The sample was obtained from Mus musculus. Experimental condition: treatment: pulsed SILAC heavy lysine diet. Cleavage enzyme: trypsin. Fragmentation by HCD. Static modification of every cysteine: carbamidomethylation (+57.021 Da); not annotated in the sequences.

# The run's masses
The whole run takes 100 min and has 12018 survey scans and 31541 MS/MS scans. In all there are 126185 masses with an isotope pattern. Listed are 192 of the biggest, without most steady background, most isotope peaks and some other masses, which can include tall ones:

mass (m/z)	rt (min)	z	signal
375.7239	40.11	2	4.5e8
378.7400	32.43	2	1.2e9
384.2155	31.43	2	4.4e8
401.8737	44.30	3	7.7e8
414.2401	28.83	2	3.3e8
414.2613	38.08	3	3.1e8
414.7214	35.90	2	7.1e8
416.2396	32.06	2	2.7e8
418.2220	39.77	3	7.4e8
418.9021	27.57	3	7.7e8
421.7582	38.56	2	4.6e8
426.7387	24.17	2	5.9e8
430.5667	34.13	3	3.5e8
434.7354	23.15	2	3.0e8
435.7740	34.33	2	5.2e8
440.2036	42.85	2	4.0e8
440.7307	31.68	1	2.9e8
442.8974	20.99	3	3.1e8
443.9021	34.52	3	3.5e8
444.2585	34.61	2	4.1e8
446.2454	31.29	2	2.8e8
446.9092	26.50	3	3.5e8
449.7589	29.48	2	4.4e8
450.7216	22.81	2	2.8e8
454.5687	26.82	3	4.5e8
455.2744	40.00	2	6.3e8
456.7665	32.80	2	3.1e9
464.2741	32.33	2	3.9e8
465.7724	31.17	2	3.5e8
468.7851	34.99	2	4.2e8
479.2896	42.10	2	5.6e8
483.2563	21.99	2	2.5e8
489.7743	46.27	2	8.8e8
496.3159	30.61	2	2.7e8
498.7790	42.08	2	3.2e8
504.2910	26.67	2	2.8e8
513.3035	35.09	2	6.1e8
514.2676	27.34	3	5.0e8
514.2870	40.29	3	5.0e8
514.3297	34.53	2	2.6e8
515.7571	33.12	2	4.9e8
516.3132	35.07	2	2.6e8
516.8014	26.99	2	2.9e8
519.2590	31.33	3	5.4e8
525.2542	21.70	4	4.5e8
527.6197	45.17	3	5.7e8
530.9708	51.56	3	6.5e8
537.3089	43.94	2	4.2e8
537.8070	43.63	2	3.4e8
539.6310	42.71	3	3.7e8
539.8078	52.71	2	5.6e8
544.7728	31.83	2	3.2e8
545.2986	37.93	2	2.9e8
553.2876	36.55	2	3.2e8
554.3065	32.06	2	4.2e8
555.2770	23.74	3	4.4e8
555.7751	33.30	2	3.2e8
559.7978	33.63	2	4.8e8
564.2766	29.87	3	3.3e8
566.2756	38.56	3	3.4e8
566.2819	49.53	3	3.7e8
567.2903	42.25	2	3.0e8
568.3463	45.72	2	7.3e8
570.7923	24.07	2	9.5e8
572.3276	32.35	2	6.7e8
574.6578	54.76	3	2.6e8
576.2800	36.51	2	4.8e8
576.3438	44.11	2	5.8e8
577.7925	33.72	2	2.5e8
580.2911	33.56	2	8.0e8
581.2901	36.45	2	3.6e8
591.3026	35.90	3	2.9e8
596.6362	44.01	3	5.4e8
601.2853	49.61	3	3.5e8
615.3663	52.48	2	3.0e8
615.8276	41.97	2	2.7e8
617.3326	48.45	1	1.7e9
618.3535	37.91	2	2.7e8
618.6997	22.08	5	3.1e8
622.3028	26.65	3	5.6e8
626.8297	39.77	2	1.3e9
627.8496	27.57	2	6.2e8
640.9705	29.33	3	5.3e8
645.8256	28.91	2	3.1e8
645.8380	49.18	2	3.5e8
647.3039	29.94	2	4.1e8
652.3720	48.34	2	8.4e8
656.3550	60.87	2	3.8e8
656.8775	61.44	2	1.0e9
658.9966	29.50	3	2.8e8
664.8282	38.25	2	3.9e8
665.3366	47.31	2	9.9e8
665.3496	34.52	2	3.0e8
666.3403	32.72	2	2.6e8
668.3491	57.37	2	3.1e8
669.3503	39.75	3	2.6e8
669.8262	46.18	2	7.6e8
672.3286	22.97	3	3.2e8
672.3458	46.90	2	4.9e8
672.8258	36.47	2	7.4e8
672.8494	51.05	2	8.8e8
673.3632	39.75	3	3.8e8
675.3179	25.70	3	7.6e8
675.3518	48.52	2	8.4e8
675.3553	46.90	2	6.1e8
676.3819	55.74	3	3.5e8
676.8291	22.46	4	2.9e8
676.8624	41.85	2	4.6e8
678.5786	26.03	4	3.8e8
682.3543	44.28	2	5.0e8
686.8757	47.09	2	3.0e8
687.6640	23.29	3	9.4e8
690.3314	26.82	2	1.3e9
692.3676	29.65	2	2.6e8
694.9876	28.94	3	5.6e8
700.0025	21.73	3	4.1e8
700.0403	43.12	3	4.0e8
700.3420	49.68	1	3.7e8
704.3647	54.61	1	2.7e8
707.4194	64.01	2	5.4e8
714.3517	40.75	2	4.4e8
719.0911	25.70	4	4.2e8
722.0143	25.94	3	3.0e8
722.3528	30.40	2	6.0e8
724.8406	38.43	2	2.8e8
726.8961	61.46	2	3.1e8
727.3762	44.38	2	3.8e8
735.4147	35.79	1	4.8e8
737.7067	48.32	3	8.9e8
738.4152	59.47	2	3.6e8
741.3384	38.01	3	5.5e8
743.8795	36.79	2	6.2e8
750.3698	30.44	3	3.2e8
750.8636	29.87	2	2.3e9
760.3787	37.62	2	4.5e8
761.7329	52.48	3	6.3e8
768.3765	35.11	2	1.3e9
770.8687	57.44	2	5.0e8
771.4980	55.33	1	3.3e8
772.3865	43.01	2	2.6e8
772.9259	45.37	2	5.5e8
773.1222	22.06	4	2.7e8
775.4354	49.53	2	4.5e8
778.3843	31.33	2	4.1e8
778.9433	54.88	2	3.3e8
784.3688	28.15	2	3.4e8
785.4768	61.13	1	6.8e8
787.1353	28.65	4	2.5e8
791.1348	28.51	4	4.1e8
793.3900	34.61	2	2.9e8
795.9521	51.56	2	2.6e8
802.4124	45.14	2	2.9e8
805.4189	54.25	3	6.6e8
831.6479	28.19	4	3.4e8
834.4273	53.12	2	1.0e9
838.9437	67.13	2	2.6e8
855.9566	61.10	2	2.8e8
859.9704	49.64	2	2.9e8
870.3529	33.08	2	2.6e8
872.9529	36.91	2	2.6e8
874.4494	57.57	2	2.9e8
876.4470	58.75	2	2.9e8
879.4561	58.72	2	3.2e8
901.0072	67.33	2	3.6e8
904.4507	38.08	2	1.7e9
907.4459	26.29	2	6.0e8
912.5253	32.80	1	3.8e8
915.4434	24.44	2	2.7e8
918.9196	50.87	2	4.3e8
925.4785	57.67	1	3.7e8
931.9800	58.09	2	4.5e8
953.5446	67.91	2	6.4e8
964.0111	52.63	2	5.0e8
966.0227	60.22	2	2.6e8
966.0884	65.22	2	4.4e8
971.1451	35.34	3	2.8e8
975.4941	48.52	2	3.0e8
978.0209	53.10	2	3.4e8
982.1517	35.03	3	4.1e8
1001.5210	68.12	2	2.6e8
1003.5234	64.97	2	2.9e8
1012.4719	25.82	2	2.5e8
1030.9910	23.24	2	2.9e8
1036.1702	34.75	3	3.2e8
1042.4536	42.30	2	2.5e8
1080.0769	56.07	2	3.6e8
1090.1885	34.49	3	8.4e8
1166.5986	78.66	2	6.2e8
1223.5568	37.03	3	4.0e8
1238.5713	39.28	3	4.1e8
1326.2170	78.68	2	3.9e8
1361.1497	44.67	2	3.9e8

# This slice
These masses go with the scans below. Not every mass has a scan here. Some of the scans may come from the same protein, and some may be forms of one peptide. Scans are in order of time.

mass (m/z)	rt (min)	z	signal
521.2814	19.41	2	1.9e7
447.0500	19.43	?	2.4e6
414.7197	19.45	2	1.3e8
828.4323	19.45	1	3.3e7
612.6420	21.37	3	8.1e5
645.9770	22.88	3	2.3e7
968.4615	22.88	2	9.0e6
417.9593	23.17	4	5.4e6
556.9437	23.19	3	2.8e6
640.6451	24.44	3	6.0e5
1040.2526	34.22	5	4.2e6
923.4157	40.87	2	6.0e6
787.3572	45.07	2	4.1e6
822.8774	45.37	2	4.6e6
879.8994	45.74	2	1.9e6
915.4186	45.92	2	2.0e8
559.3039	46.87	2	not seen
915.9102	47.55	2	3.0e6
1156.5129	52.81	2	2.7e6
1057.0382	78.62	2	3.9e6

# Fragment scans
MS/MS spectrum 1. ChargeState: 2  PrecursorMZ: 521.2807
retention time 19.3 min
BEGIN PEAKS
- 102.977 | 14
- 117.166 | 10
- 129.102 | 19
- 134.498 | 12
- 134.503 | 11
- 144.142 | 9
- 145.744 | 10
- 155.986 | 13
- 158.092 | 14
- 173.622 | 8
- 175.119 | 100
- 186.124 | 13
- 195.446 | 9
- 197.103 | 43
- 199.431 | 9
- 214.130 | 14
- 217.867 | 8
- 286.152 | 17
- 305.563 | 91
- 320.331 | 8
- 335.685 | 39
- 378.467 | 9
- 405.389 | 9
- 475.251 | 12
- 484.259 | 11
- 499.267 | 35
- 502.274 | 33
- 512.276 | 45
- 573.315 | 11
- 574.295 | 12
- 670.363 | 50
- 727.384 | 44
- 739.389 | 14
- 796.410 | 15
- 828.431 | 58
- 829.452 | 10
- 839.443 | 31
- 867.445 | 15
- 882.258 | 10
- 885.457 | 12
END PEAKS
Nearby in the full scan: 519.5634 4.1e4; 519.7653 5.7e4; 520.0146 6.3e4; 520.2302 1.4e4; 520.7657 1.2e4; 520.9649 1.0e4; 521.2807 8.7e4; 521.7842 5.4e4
Fragment ions: 175.119 y1, 502.274 y6, 573.315 y7, 670.363 y8, 335.685 y8^2, 727.384 y9, 828.431 y10, 214.130 b2, 739.389 b9, 796.410 b10, 867.445 b11, 158.092 y1-17, 286.152 y3-17, 484.259 y11-17^2, 197.103 b2-17, 839.443 a11, 512.276 prec-18^2
Interpretation: GRTGPAGAAGAR, very high, 99%
Source protein: Collagen alpha-1(II) chain (Col2a1, P28481)

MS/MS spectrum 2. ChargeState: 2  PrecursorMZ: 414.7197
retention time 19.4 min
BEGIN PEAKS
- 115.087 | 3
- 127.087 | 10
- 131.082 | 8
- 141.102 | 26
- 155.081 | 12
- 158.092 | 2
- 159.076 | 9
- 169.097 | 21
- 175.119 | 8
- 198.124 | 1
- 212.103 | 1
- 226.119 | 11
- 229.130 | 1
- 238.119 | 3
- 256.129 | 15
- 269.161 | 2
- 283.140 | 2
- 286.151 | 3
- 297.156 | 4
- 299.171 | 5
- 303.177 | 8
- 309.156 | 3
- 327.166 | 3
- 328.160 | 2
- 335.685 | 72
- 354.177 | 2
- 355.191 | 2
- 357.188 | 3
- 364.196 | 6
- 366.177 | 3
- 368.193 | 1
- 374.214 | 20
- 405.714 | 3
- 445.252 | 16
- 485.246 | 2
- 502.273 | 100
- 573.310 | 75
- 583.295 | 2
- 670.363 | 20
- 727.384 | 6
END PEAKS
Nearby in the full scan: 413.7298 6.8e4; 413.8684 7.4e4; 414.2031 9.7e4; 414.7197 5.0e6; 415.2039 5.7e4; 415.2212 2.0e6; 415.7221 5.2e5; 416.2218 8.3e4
Against scan 1, this peptide measures about 213.12 Da lighter. Recurring here: scan 1's y1, y6, y7, y8, y8^2 and y9.
Fragment ions: 175.119 y1, 303.177 y3, 374.214 y4, 445.252 y5, 502.273 y6, 573.310 y7, 670.363 y8, 335.685 y8^2, 727.384 y9, 364.196 y9^2, 159.076 b2, 256.129 b3, 327.166 b4, 158.092 y1-17, 229.130 y2-17, 286.151 y3-17, 357.188 y4-17, 485.246 y6-17, 238.119 b3-18, 309.156 b4-18, 366.177 b5-18, 131.082 a2, 299.171 a4, 405.714 prec-18^2, 127.087 int GP-28, 141.102 int PA-28, 155.081 int GP, 169.097 int PA, 226.119 int GPA, 283.140 int GPAG, 297.156 int PAGA, 368.193 int PAGAA
Interpretation: TGPAGAAGAR, very high, 99%
Source protein: Collagen alpha-1(II) chain (Col2a1, P28481)

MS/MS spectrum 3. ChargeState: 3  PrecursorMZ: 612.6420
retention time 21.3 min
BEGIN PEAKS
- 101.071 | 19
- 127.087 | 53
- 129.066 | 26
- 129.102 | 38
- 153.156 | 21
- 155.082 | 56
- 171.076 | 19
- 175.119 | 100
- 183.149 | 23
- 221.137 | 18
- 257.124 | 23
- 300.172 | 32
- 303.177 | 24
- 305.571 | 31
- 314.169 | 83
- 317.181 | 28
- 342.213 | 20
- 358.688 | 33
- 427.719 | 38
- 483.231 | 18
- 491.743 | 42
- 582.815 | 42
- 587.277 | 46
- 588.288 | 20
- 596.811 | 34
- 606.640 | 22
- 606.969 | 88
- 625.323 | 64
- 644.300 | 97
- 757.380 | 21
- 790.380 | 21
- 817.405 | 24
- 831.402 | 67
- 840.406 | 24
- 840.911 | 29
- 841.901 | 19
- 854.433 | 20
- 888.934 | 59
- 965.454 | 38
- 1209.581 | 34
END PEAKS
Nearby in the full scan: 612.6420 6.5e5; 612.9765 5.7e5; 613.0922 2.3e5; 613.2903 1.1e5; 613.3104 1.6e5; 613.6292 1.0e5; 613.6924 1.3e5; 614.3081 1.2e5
Fragment ions: none made
Interpretation: none found

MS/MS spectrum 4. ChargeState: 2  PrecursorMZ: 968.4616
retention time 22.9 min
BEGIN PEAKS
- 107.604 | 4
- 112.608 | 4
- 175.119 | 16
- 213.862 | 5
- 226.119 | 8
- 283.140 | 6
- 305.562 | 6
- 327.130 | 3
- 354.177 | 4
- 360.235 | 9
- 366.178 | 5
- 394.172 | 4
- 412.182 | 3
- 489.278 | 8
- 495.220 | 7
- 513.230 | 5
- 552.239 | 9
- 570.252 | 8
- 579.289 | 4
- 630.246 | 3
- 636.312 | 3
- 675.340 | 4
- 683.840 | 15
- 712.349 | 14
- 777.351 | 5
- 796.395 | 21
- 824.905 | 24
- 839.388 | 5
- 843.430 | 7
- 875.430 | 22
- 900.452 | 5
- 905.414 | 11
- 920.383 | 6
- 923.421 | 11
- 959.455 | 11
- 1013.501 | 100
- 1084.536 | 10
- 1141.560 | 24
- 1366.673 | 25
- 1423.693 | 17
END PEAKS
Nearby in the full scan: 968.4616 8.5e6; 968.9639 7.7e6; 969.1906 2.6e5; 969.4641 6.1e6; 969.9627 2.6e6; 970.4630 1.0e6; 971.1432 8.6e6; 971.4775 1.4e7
Fragment ions: 175.119 y1, 360.235 y3, 489.278 y4, 675.340 y6, 843.430 y8, 900.452 y9, 1013.501 y10, 1084.536 y11, 1141.560 y12, 1366.673 y14, 683.840 y14^2, 1423.693 y15, 712.349 y15^2, 796.395 y17^2, 824.905 y18^2, 875.430 y19^2, 513.230 b6, 570.252 b7, 923.421 b11, 327.130 b4-18, 495.220 b6-18, 552.239 b7-18, 777.351 b9-18, 905.414 b11-18, 959.455 prec-18^2, 226.119 int PQ, 283.140 int GPQ, 354.177 int AGPQ
Interpretation: GETGPAGPQGAP(+15.99)GPAGEEGKR, high, 90%
Source protein: Collagen alpha-1(II) chain (Col2a1, P28481)

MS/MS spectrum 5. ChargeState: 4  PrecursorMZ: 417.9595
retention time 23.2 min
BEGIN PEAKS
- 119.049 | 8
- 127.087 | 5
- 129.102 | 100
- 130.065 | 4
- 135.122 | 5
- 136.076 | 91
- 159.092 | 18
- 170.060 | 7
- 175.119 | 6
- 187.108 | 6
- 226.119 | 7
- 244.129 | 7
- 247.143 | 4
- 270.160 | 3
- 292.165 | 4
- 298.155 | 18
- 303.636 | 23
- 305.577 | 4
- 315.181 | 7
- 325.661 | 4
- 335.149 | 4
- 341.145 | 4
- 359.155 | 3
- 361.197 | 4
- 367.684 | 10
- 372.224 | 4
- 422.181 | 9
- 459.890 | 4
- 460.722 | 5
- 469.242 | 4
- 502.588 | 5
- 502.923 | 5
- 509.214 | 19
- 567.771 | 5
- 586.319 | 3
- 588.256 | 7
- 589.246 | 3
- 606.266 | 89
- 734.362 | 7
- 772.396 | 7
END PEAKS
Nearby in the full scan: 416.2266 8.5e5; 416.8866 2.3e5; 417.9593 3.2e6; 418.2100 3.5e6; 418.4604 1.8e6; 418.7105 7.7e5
Fragment ions: 175.119 y1, 335.149 y2, 422.181 y3, 509.214 y4, 606.266 y5, 303.636 y5^2, 734.362 y6, 367.684 y6^2, 460.722 y7^2, 567.771 y9^2, 459.890 y11^3, 502.588 y12^3, 292.165 b2, 325.661 b5^2, 588.256 y5-18, 244.129 int KD, 315.181 int WK, 359.155 int DKD, 372.224 int KDK, 136.076 Y immonium, 159.092 W immonium, 502.923 y12^3+i
Interpretation: YKDKDVWKPSSCR, very high, 99%
Source protein: Collagen alpha-1(II) chain (Col2a1, P28481)

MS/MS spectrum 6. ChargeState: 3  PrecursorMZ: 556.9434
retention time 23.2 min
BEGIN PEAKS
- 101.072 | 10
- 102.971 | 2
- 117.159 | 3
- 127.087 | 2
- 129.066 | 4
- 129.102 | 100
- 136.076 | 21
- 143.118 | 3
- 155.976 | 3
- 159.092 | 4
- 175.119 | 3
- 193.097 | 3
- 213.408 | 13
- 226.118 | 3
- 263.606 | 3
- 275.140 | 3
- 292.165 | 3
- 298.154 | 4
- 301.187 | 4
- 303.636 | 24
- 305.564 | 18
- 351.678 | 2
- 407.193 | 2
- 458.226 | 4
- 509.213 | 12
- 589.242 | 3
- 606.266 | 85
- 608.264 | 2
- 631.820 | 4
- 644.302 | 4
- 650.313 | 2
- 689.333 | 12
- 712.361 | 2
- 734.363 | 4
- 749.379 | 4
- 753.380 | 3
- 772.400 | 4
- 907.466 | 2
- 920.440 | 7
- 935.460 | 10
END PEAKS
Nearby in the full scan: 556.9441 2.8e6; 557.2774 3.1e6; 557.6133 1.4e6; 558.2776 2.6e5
The same neutral mass as scan 5, at another charge and at about the same time. Recurring here: that scan's b2, y1, y4, y5, y5^2 and y6.
Fragment ions: 175.119 y1, 509.213 y4, 606.266 y5, 303.636 y5^2, 734.363 y6, 920.440 y7, 631.820 y10^2, 689.333 y11^2, 753.380 y12^2, 292.165 b2, 407.193 b3, 650.313 b5, 749.379 b6, 935.460 b7, 589.242 y5-17, 275.140 b2-17, 907.466 a7, 458.226 int DKDV, 136.076 Y immonium, 159.092 W immonium
Interpretation: YKDKDVWKPSSCR, very high, 99%
Source protein: Collagen alpha-1(II) chain (Col2a1, P28481)

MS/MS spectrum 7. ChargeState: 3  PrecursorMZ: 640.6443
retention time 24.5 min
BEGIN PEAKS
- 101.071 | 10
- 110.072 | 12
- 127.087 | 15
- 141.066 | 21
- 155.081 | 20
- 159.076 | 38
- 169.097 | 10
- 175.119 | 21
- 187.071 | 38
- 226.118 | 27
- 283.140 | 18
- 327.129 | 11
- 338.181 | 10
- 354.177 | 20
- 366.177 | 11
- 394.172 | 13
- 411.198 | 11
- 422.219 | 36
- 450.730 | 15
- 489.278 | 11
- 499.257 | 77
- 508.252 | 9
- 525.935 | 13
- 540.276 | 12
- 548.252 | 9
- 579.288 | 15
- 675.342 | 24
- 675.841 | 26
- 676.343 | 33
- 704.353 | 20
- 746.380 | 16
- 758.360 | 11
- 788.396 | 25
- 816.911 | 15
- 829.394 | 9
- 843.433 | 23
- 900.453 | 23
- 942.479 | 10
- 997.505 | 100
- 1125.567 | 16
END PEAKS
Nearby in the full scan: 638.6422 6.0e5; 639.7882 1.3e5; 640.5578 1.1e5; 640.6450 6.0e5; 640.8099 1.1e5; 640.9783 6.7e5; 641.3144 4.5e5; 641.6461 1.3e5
Relative to scan 4, the neutral mass is about 16.00 Da lighter. The peaks in common include scan 4's y1, y4, y6, y8 and y9. Shifted by that mass, divided by the ion's charge: scan 4's y10 to 997.505, y12 to 1125.567, y14^2 to 675.841, y15^2 to 704.353, y17^2 to 788.396.
Fragment ions: 175.119 y1, 489.278 y4, 675.342 y6, 746.380 y7, 843.433 y8, 422.219 y8^2, 900.453 y9, 450.730 y9^2, 997.505 y10, 499.257 y10^2, 1125.567 y12, 675.841 y14^2, 704.353 y15^2, 788.396 y17^2, 816.911 y18^2, 187.071 b2, 327.129 b4-18, 159.076 a2, 127.087 int GP-28, 155.081 int GP, 169.097 int PA, 226.118 int PQ, 283.140 int GPQ, 354.177 int AGPQ, 508.252 int PAGPQG, 101.071 Q immonium, 676.343 y14^2+i
Interpretation: GETGPAGPQGAPGPAGEEGKR, very high, 99%
Source protein: Collagen alpha-1(II) chain (Col2a1, P28481)

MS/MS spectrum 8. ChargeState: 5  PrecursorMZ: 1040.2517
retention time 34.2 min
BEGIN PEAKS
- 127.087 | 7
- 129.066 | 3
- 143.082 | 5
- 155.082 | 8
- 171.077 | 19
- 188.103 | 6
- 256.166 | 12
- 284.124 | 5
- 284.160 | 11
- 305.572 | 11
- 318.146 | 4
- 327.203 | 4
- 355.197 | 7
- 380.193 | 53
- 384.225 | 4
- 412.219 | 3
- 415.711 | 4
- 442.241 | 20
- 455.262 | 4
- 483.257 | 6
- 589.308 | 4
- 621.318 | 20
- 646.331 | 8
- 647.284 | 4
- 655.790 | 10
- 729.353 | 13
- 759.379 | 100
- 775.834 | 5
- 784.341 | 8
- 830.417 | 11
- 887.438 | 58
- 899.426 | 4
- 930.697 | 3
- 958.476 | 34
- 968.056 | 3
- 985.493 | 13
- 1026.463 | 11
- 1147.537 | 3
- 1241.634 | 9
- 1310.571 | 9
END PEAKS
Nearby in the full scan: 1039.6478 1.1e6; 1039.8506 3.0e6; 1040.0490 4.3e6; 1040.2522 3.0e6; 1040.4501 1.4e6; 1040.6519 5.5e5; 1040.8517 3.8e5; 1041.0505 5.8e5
Fragment ions: none made
Interpretation: unknown

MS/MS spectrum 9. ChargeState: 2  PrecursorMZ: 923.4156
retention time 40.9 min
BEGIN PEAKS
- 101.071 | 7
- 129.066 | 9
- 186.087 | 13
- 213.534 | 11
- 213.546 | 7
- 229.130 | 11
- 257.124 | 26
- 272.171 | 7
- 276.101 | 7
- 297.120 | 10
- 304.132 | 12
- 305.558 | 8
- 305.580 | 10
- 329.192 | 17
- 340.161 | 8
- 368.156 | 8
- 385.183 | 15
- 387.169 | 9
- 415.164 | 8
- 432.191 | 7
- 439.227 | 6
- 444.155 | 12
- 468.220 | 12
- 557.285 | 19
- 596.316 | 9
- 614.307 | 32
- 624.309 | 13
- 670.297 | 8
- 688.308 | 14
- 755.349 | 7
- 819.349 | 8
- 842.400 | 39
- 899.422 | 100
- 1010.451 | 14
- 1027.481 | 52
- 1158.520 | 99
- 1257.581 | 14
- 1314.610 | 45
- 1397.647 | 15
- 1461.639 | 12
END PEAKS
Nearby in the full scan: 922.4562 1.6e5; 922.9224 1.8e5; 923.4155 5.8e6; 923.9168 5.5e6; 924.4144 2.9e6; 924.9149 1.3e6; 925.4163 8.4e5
Fragment ions: 272.171 y2, 329.192 y3, 557.285 y5, 614.307 y6, 842.400 y8, 899.422 y9, 1027.481 y10, 1158.520 y11, 1257.581 y12, 1314.610 y13, 1461.639 y14, 129.066 b2, 186.087 b3, 257.124 b4, 385.183 b5, 688.308 b8, 819.349 b9, 1010.451 y10-17, 1397.647 y14-64, 368.156 b5-17, 468.220 b6-64, 624.309 b8-64, 670.297 b8-18, 755.349 b9-64, 101.071 a2, 229.130 a4, 276.101 int QM(+15.99), 304.132 int M(+15.99)GV, 432.191 int QM(+15.99)GV
Interpretation: AGGAQM(+15.99)GVMQGPMGPMGPR, very high, 99%
Source protein: Collagen alpha-1(II) chain (Col2a1, P28481)

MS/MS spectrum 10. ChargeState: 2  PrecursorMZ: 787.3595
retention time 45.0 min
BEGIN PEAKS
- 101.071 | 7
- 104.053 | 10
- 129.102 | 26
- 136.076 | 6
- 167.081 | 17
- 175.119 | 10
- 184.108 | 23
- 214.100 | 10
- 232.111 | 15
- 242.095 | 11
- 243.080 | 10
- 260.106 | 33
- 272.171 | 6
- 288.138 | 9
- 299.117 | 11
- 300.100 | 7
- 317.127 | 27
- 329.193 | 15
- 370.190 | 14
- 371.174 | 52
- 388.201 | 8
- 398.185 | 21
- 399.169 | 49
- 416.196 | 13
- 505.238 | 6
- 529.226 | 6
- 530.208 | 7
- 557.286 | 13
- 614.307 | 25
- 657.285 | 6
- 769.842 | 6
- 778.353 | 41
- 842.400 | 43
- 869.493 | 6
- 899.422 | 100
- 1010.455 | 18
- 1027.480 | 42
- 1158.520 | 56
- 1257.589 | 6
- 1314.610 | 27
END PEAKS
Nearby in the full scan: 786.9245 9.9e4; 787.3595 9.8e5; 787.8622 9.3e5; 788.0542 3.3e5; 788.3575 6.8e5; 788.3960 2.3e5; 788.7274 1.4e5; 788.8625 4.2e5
Relative to scan 9, the neutral mass is about 272.11 Da lighter. Shared peaks include that scan's y5, y6, y8, y9, y10, y11, y12 and y13. Moved by the same mass: that scan's b8 to 416.196 (b4 here).
Fragment ions: 175.119 y1, 272.171 y2, 329.193 y3, 557.286 y5, 614.307 y6, 842.400 y8, 899.422 y9, 1027.480 y10, 1158.520 y11, 1257.589 y12, 1314.610 y13, 260.106 b2, 317.127 b3, 416.196 b4, 1010.455 y10-17, 242.095 b2-18, 243.080 b2-17, 299.117 b3-18, 300.100 b3-17, 398.185 b4-18, 399.169 b4-17, 529.226 b5-18, 530.208 b5-17, 657.285 b6-18, 101.071 a1, 232.111 a2, 388.201 a4, 778.353 prec-18^2, 288.138 int MGV, 104.053 M immonium
Interpretation: QMGVMQGPMGPMGPR, very high, 99%
Source protein: Collagen alpha-1(II) chain (Col2a1, P28481)

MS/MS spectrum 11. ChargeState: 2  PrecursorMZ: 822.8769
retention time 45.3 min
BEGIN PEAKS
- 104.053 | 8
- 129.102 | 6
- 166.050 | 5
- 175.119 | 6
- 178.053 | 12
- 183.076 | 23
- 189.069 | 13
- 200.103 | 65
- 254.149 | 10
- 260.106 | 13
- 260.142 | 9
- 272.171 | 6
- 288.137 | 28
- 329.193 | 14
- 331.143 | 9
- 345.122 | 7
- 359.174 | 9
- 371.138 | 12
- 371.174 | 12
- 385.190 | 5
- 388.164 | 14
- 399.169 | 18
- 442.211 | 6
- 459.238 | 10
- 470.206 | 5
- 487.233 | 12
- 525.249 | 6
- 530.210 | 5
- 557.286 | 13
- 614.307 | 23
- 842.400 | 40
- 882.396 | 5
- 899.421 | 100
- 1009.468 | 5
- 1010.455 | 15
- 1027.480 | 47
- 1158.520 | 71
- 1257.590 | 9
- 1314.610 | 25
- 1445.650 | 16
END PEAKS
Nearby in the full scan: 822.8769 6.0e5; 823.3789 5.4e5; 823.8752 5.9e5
Compared with scan 10, the neutral mass is about 71.03 Da heavier. Recurring here: that scan's y5, y6, y8, y9, y10, y11, y12 and y13. Moved by the same mass: scan 10's b2 to 331.143 (b3 here), b3 to 388.164 (b4 here), b4 to 487.233 (b5 here).
Fragment ions: 175.119 y1, 272.171 y2, 329.193 y3, 557.286 y5, 614.307 y6, 842.400 y8, 899.421 y9, 1027.480 y10, 1158.520 y11, 1257.590 y12, 1314.610 y13, 1445.650 y14, 200.103 b2, 331.143 b3, 388.164 b4, 487.233 b5, 1010.455 y10-17, 183.076 b2-17, 371.138 b4-17, 470.206 b5-17, 882.396 b9-18, 459.238 a5, 189.069 int MG, 260.106 int QM, 288.137 int MGV, 359.174 int VMQ, 104.053 M immonium
Interpretation: AQMGVMQGPMGPMGPR, very high, 99%
Source protein: Collagen alpha-1(II) chain (Col2a1, P28481)

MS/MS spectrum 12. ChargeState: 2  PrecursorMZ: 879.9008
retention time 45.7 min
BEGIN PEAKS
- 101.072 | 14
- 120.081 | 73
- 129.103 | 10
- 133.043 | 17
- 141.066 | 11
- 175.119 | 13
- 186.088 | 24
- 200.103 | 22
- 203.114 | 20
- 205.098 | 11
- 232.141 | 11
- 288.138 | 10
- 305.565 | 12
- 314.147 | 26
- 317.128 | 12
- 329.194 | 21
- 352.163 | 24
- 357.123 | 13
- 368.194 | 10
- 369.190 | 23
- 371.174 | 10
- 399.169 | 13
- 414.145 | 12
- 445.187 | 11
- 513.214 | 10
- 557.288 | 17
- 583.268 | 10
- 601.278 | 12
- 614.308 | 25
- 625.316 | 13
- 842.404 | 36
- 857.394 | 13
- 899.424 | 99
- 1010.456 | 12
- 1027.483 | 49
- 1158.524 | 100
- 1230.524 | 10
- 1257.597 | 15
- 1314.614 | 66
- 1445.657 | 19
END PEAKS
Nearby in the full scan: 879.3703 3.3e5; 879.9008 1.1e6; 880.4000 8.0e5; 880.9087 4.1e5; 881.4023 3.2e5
Relative to scan 11, the neutral mass is about 114.05 Da heavier. Shared peaks include scan 11's y6, y8, y9, y10, y11, y12, y13 and y14. Shifted by that mass: that scan's b2 to 314.147 (b4 here), b3 to 445.187 (b5 here), b5 to 601.278 (b7 here).
Fragment ions: 175.119 y1, 329.194 y3, 557.288 y5, 614.308 y6, 842.404 y8, 899.424 y9, 1027.483 y10, 1158.524 y11, 1257.597 y12, 1314.614 y13, 1445.657 y14, 186.088 b3, 314.147 b4, 445.187 b5, 601.278 b7, 1010.456 y10-17, 583.268 b7-18, 200.103 int AQ, 288.138 int MGV, 317.128 int QMG, 101.072 Q immonium
Interpretation: GGAQMGVMQGPMGPMGPR, very high, 99%
Source protein: Collagen alpha-1(II) chain (Col2a1, P28481)

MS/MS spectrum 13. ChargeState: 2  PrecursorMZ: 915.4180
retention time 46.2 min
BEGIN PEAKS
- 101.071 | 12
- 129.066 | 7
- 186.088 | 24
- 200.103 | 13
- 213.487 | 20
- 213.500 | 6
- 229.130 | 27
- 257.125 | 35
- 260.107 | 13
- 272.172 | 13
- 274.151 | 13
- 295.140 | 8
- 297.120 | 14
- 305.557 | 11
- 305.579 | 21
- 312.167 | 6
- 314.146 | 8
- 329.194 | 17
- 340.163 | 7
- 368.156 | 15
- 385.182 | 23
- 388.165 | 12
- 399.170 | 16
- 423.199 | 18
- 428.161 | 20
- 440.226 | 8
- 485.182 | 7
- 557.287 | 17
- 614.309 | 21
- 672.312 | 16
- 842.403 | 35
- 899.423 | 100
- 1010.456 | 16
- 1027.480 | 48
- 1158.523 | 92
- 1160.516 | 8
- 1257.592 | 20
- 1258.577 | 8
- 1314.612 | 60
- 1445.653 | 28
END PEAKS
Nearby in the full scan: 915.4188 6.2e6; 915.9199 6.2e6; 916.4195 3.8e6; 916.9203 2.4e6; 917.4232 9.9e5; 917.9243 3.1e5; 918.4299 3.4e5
Compared with scan 9, this peptide measures about 16.00 Da lighter. The peaks in common include scan 9's y5, y6, y8, y9, y10, y11, y12 and y13. Shifted by that mass: scan 9's b8 to 672.312, y14 to 1445.653.
Fragment ions: 272.172 y2, 329.194 y3, 557.287 y5, 614.309 y6, 842.403 y8, 899.423 y9, 1027.480 y10, 1158.523 y11, 1257.592 y12, 1314.612 y13, 1445.653 y14, 129.066 b2, 186.088 b3, 257.125 b4, 385.182 b5, 672.312 b8, 312.167 y3-17, 1010.456 y10-17, 368.156 b5-17, 101.071 a2, 229.130 a4, 200.103 int AQ, 260.107 int QM, 314.146 int GGAQ, 388.165 int GAQM, 1258.577 y12+i
Interpretation: AGGAQMGVMQGPMGPMGPR, very high, 99%
Source protein: Collagen alpha-1(II) chain (Col2a1, P28481)

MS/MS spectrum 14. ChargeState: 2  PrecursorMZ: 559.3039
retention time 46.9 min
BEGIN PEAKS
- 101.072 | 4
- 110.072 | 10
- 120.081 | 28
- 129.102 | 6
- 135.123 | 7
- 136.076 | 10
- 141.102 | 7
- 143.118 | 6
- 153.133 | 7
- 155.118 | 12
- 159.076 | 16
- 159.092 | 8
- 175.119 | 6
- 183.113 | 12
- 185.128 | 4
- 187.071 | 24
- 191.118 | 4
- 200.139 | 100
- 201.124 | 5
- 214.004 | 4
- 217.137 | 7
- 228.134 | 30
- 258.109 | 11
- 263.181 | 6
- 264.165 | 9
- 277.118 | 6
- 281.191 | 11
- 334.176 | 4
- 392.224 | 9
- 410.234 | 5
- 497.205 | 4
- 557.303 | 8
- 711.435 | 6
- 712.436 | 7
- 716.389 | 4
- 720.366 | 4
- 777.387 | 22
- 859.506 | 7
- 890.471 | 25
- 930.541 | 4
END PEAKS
Fragment ions: 153.133 y1, 281.191 y2, 410.234 y3, 557.303 y4, 720.366 y5, 777.387 y6, 890.471 y7, 228.134 b2, 135.123 y1-18, 263.181 y2-18, 264.165 y2-17, 392.224 y3-18, 200.139 a2, 258.109 int EQ, 277.118 int FE, 334.176 int IGY, 497.205 int GYFE, 101.072 Q immonium, 120.081 F immonium, 136.076 Y immonium
Interpretation: NIIGYFEQK(+6.02), very high, 99%
Source protein: Endoplasmic reticulum resident protein 44 (Erp44, Q9D1Q6)

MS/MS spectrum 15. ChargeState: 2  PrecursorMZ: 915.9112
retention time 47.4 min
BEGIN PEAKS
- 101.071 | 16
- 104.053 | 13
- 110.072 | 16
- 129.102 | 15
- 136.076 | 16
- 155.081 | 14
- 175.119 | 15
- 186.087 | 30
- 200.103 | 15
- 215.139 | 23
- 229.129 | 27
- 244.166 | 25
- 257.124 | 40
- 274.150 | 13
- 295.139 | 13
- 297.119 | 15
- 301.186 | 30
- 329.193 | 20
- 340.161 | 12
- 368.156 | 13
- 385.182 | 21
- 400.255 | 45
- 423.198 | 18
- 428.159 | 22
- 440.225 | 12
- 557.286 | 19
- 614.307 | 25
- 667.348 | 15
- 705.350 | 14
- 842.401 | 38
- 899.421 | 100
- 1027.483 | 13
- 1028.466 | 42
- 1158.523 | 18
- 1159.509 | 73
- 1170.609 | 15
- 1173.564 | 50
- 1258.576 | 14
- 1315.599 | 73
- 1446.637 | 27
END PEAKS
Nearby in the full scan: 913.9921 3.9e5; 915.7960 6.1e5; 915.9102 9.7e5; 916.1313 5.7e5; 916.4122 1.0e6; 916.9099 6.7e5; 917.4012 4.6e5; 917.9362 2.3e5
Against scan 13, the neutral mass is about 0.99 Da heavier. Recurring here: scan 13's b3, b4, b5, y3, y5, y6, y8 and y9. Moved by the same mass: scan 13's y10 to 1028.466, y11 to 1159.509, y12 to 1258.576, y13 to 1315.599, y14 to 1446.637.
Fragment ions: 175.119 y1, 329.193 y3, 557.286 y5, 614.307 y6, 842.401 y8, 899.421 y9, 1028.466 y10, 1159.509 y11, 1258.576 y12, 1315.599 y13, 1446.637 y14, 186.087 b3, 257.124 b4, 385.182 b5, 368.156 b5-17, 101.071 a2, 229.129 a4, 155.081 int GP, 200.103 int AQ, 104.053 M immonium
Interpretation: AGGAQMGVMQ(+0.98)GPMGPMGPR, very high, 98%
Source protein: Collagen alpha-1(II) chain (Col2a1, P28481)

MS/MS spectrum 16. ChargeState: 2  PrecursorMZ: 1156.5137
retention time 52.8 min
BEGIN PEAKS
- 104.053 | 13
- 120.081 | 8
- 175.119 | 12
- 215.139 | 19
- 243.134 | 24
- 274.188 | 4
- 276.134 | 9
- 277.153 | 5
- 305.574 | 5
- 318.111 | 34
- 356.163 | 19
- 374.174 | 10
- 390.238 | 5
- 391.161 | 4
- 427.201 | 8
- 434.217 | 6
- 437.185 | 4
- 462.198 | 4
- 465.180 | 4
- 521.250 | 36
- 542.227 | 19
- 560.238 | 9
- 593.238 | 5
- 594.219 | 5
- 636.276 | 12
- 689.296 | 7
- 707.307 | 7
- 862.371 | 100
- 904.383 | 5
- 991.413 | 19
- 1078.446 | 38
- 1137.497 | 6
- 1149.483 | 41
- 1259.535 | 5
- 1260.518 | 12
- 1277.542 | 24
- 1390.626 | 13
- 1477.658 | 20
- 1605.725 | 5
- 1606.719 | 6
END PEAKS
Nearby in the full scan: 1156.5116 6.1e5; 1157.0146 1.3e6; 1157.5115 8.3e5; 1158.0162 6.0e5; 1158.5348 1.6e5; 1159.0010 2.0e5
Fragment ions: 175.119 y1, 274.188 y2, 434.217 y3, 521.250 y4, 636.276 y5, 862.371 y7, 991.413 y8, 1078.446 y9, 1149.483 y10, 1277.542 y11, 1390.626 y12, 1477.658 y13, 1605.725 y14, 243.134 b2, 374.174 b3, 560.238 b5, 707.307 b6, 1259.535 y11-18, 1260.518 y11-17, 356.163 b3-18, 427.201 b4-18, 542.227 b5-18, 689.296 b6-18, 904.383 b8-18, 215.139 a2, 276.134 int FQ, 318.111 int MAD, 391.161 int DFQ, 462.198 int ADFQ, 465.180 int MADF, 104.053 M immonium, 120.081 F immonium, 1606.719 y14+i
Interpretation: EIMADFQSLQASEPEDSCVR, very high, 99%
Source protein: 4Cytl1 protein (Cytl1, Q0VG51)

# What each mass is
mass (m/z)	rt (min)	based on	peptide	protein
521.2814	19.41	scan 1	GRTGPAGAAGAR	Col2a1
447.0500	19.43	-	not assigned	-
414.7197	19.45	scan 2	TGPAGAAGAR	Col2a1
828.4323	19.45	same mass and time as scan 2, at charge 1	TGPAGAAGAR	Col2a1
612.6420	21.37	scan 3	not assigned	-
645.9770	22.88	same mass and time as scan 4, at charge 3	GETGPAGPQGAP(+15.99)GPAGEEGKR	Col2a1
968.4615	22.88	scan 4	GETGPAGPQGAP(+15.99)GPAGEEGKR	Col2a1
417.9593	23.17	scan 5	YKDKDVWKPSSCR	Col2a1
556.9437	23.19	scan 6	YKDKDVWKPSSCR	Col2a1
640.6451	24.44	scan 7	GETGPAGPQGAPGPAGEEGKR	Col2a1
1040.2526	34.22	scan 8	not assigned	-
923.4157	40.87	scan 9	AGGAQM(+15.99)GVMQGPMGPMGPR	Col2a1
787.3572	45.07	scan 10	QMGVMQGPMGPMGPR	Col2a1
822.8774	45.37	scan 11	AQMGVMQGPMGPMGPR	Col2a1
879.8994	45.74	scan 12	GGAQMGVMQGPMGPMGPR	Col2a1
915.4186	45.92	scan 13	AGGAQMGVMQGPMGPMGPR	Col2a1
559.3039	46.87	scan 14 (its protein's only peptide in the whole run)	NIIGYFEQK(+6.02)	Erp44 (rests on one peptide)
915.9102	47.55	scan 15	AGGAQMGVMQ(+0.98)GPMGPMGPR	Col2a1
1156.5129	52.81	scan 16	EIMADFQSLQASEPEDSCVR	Cytl1
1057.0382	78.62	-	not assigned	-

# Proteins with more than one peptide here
- Scans 1, 2, 4, 5, 6, 7, 9, 10, 11, 12, 13 and 15: 8 peptides of Collagen alpha-1(II) chain (Col2a1, P28481). These scans cover residues 41-53, 191-209, 333-344 and 471-491 of its 1487 residues.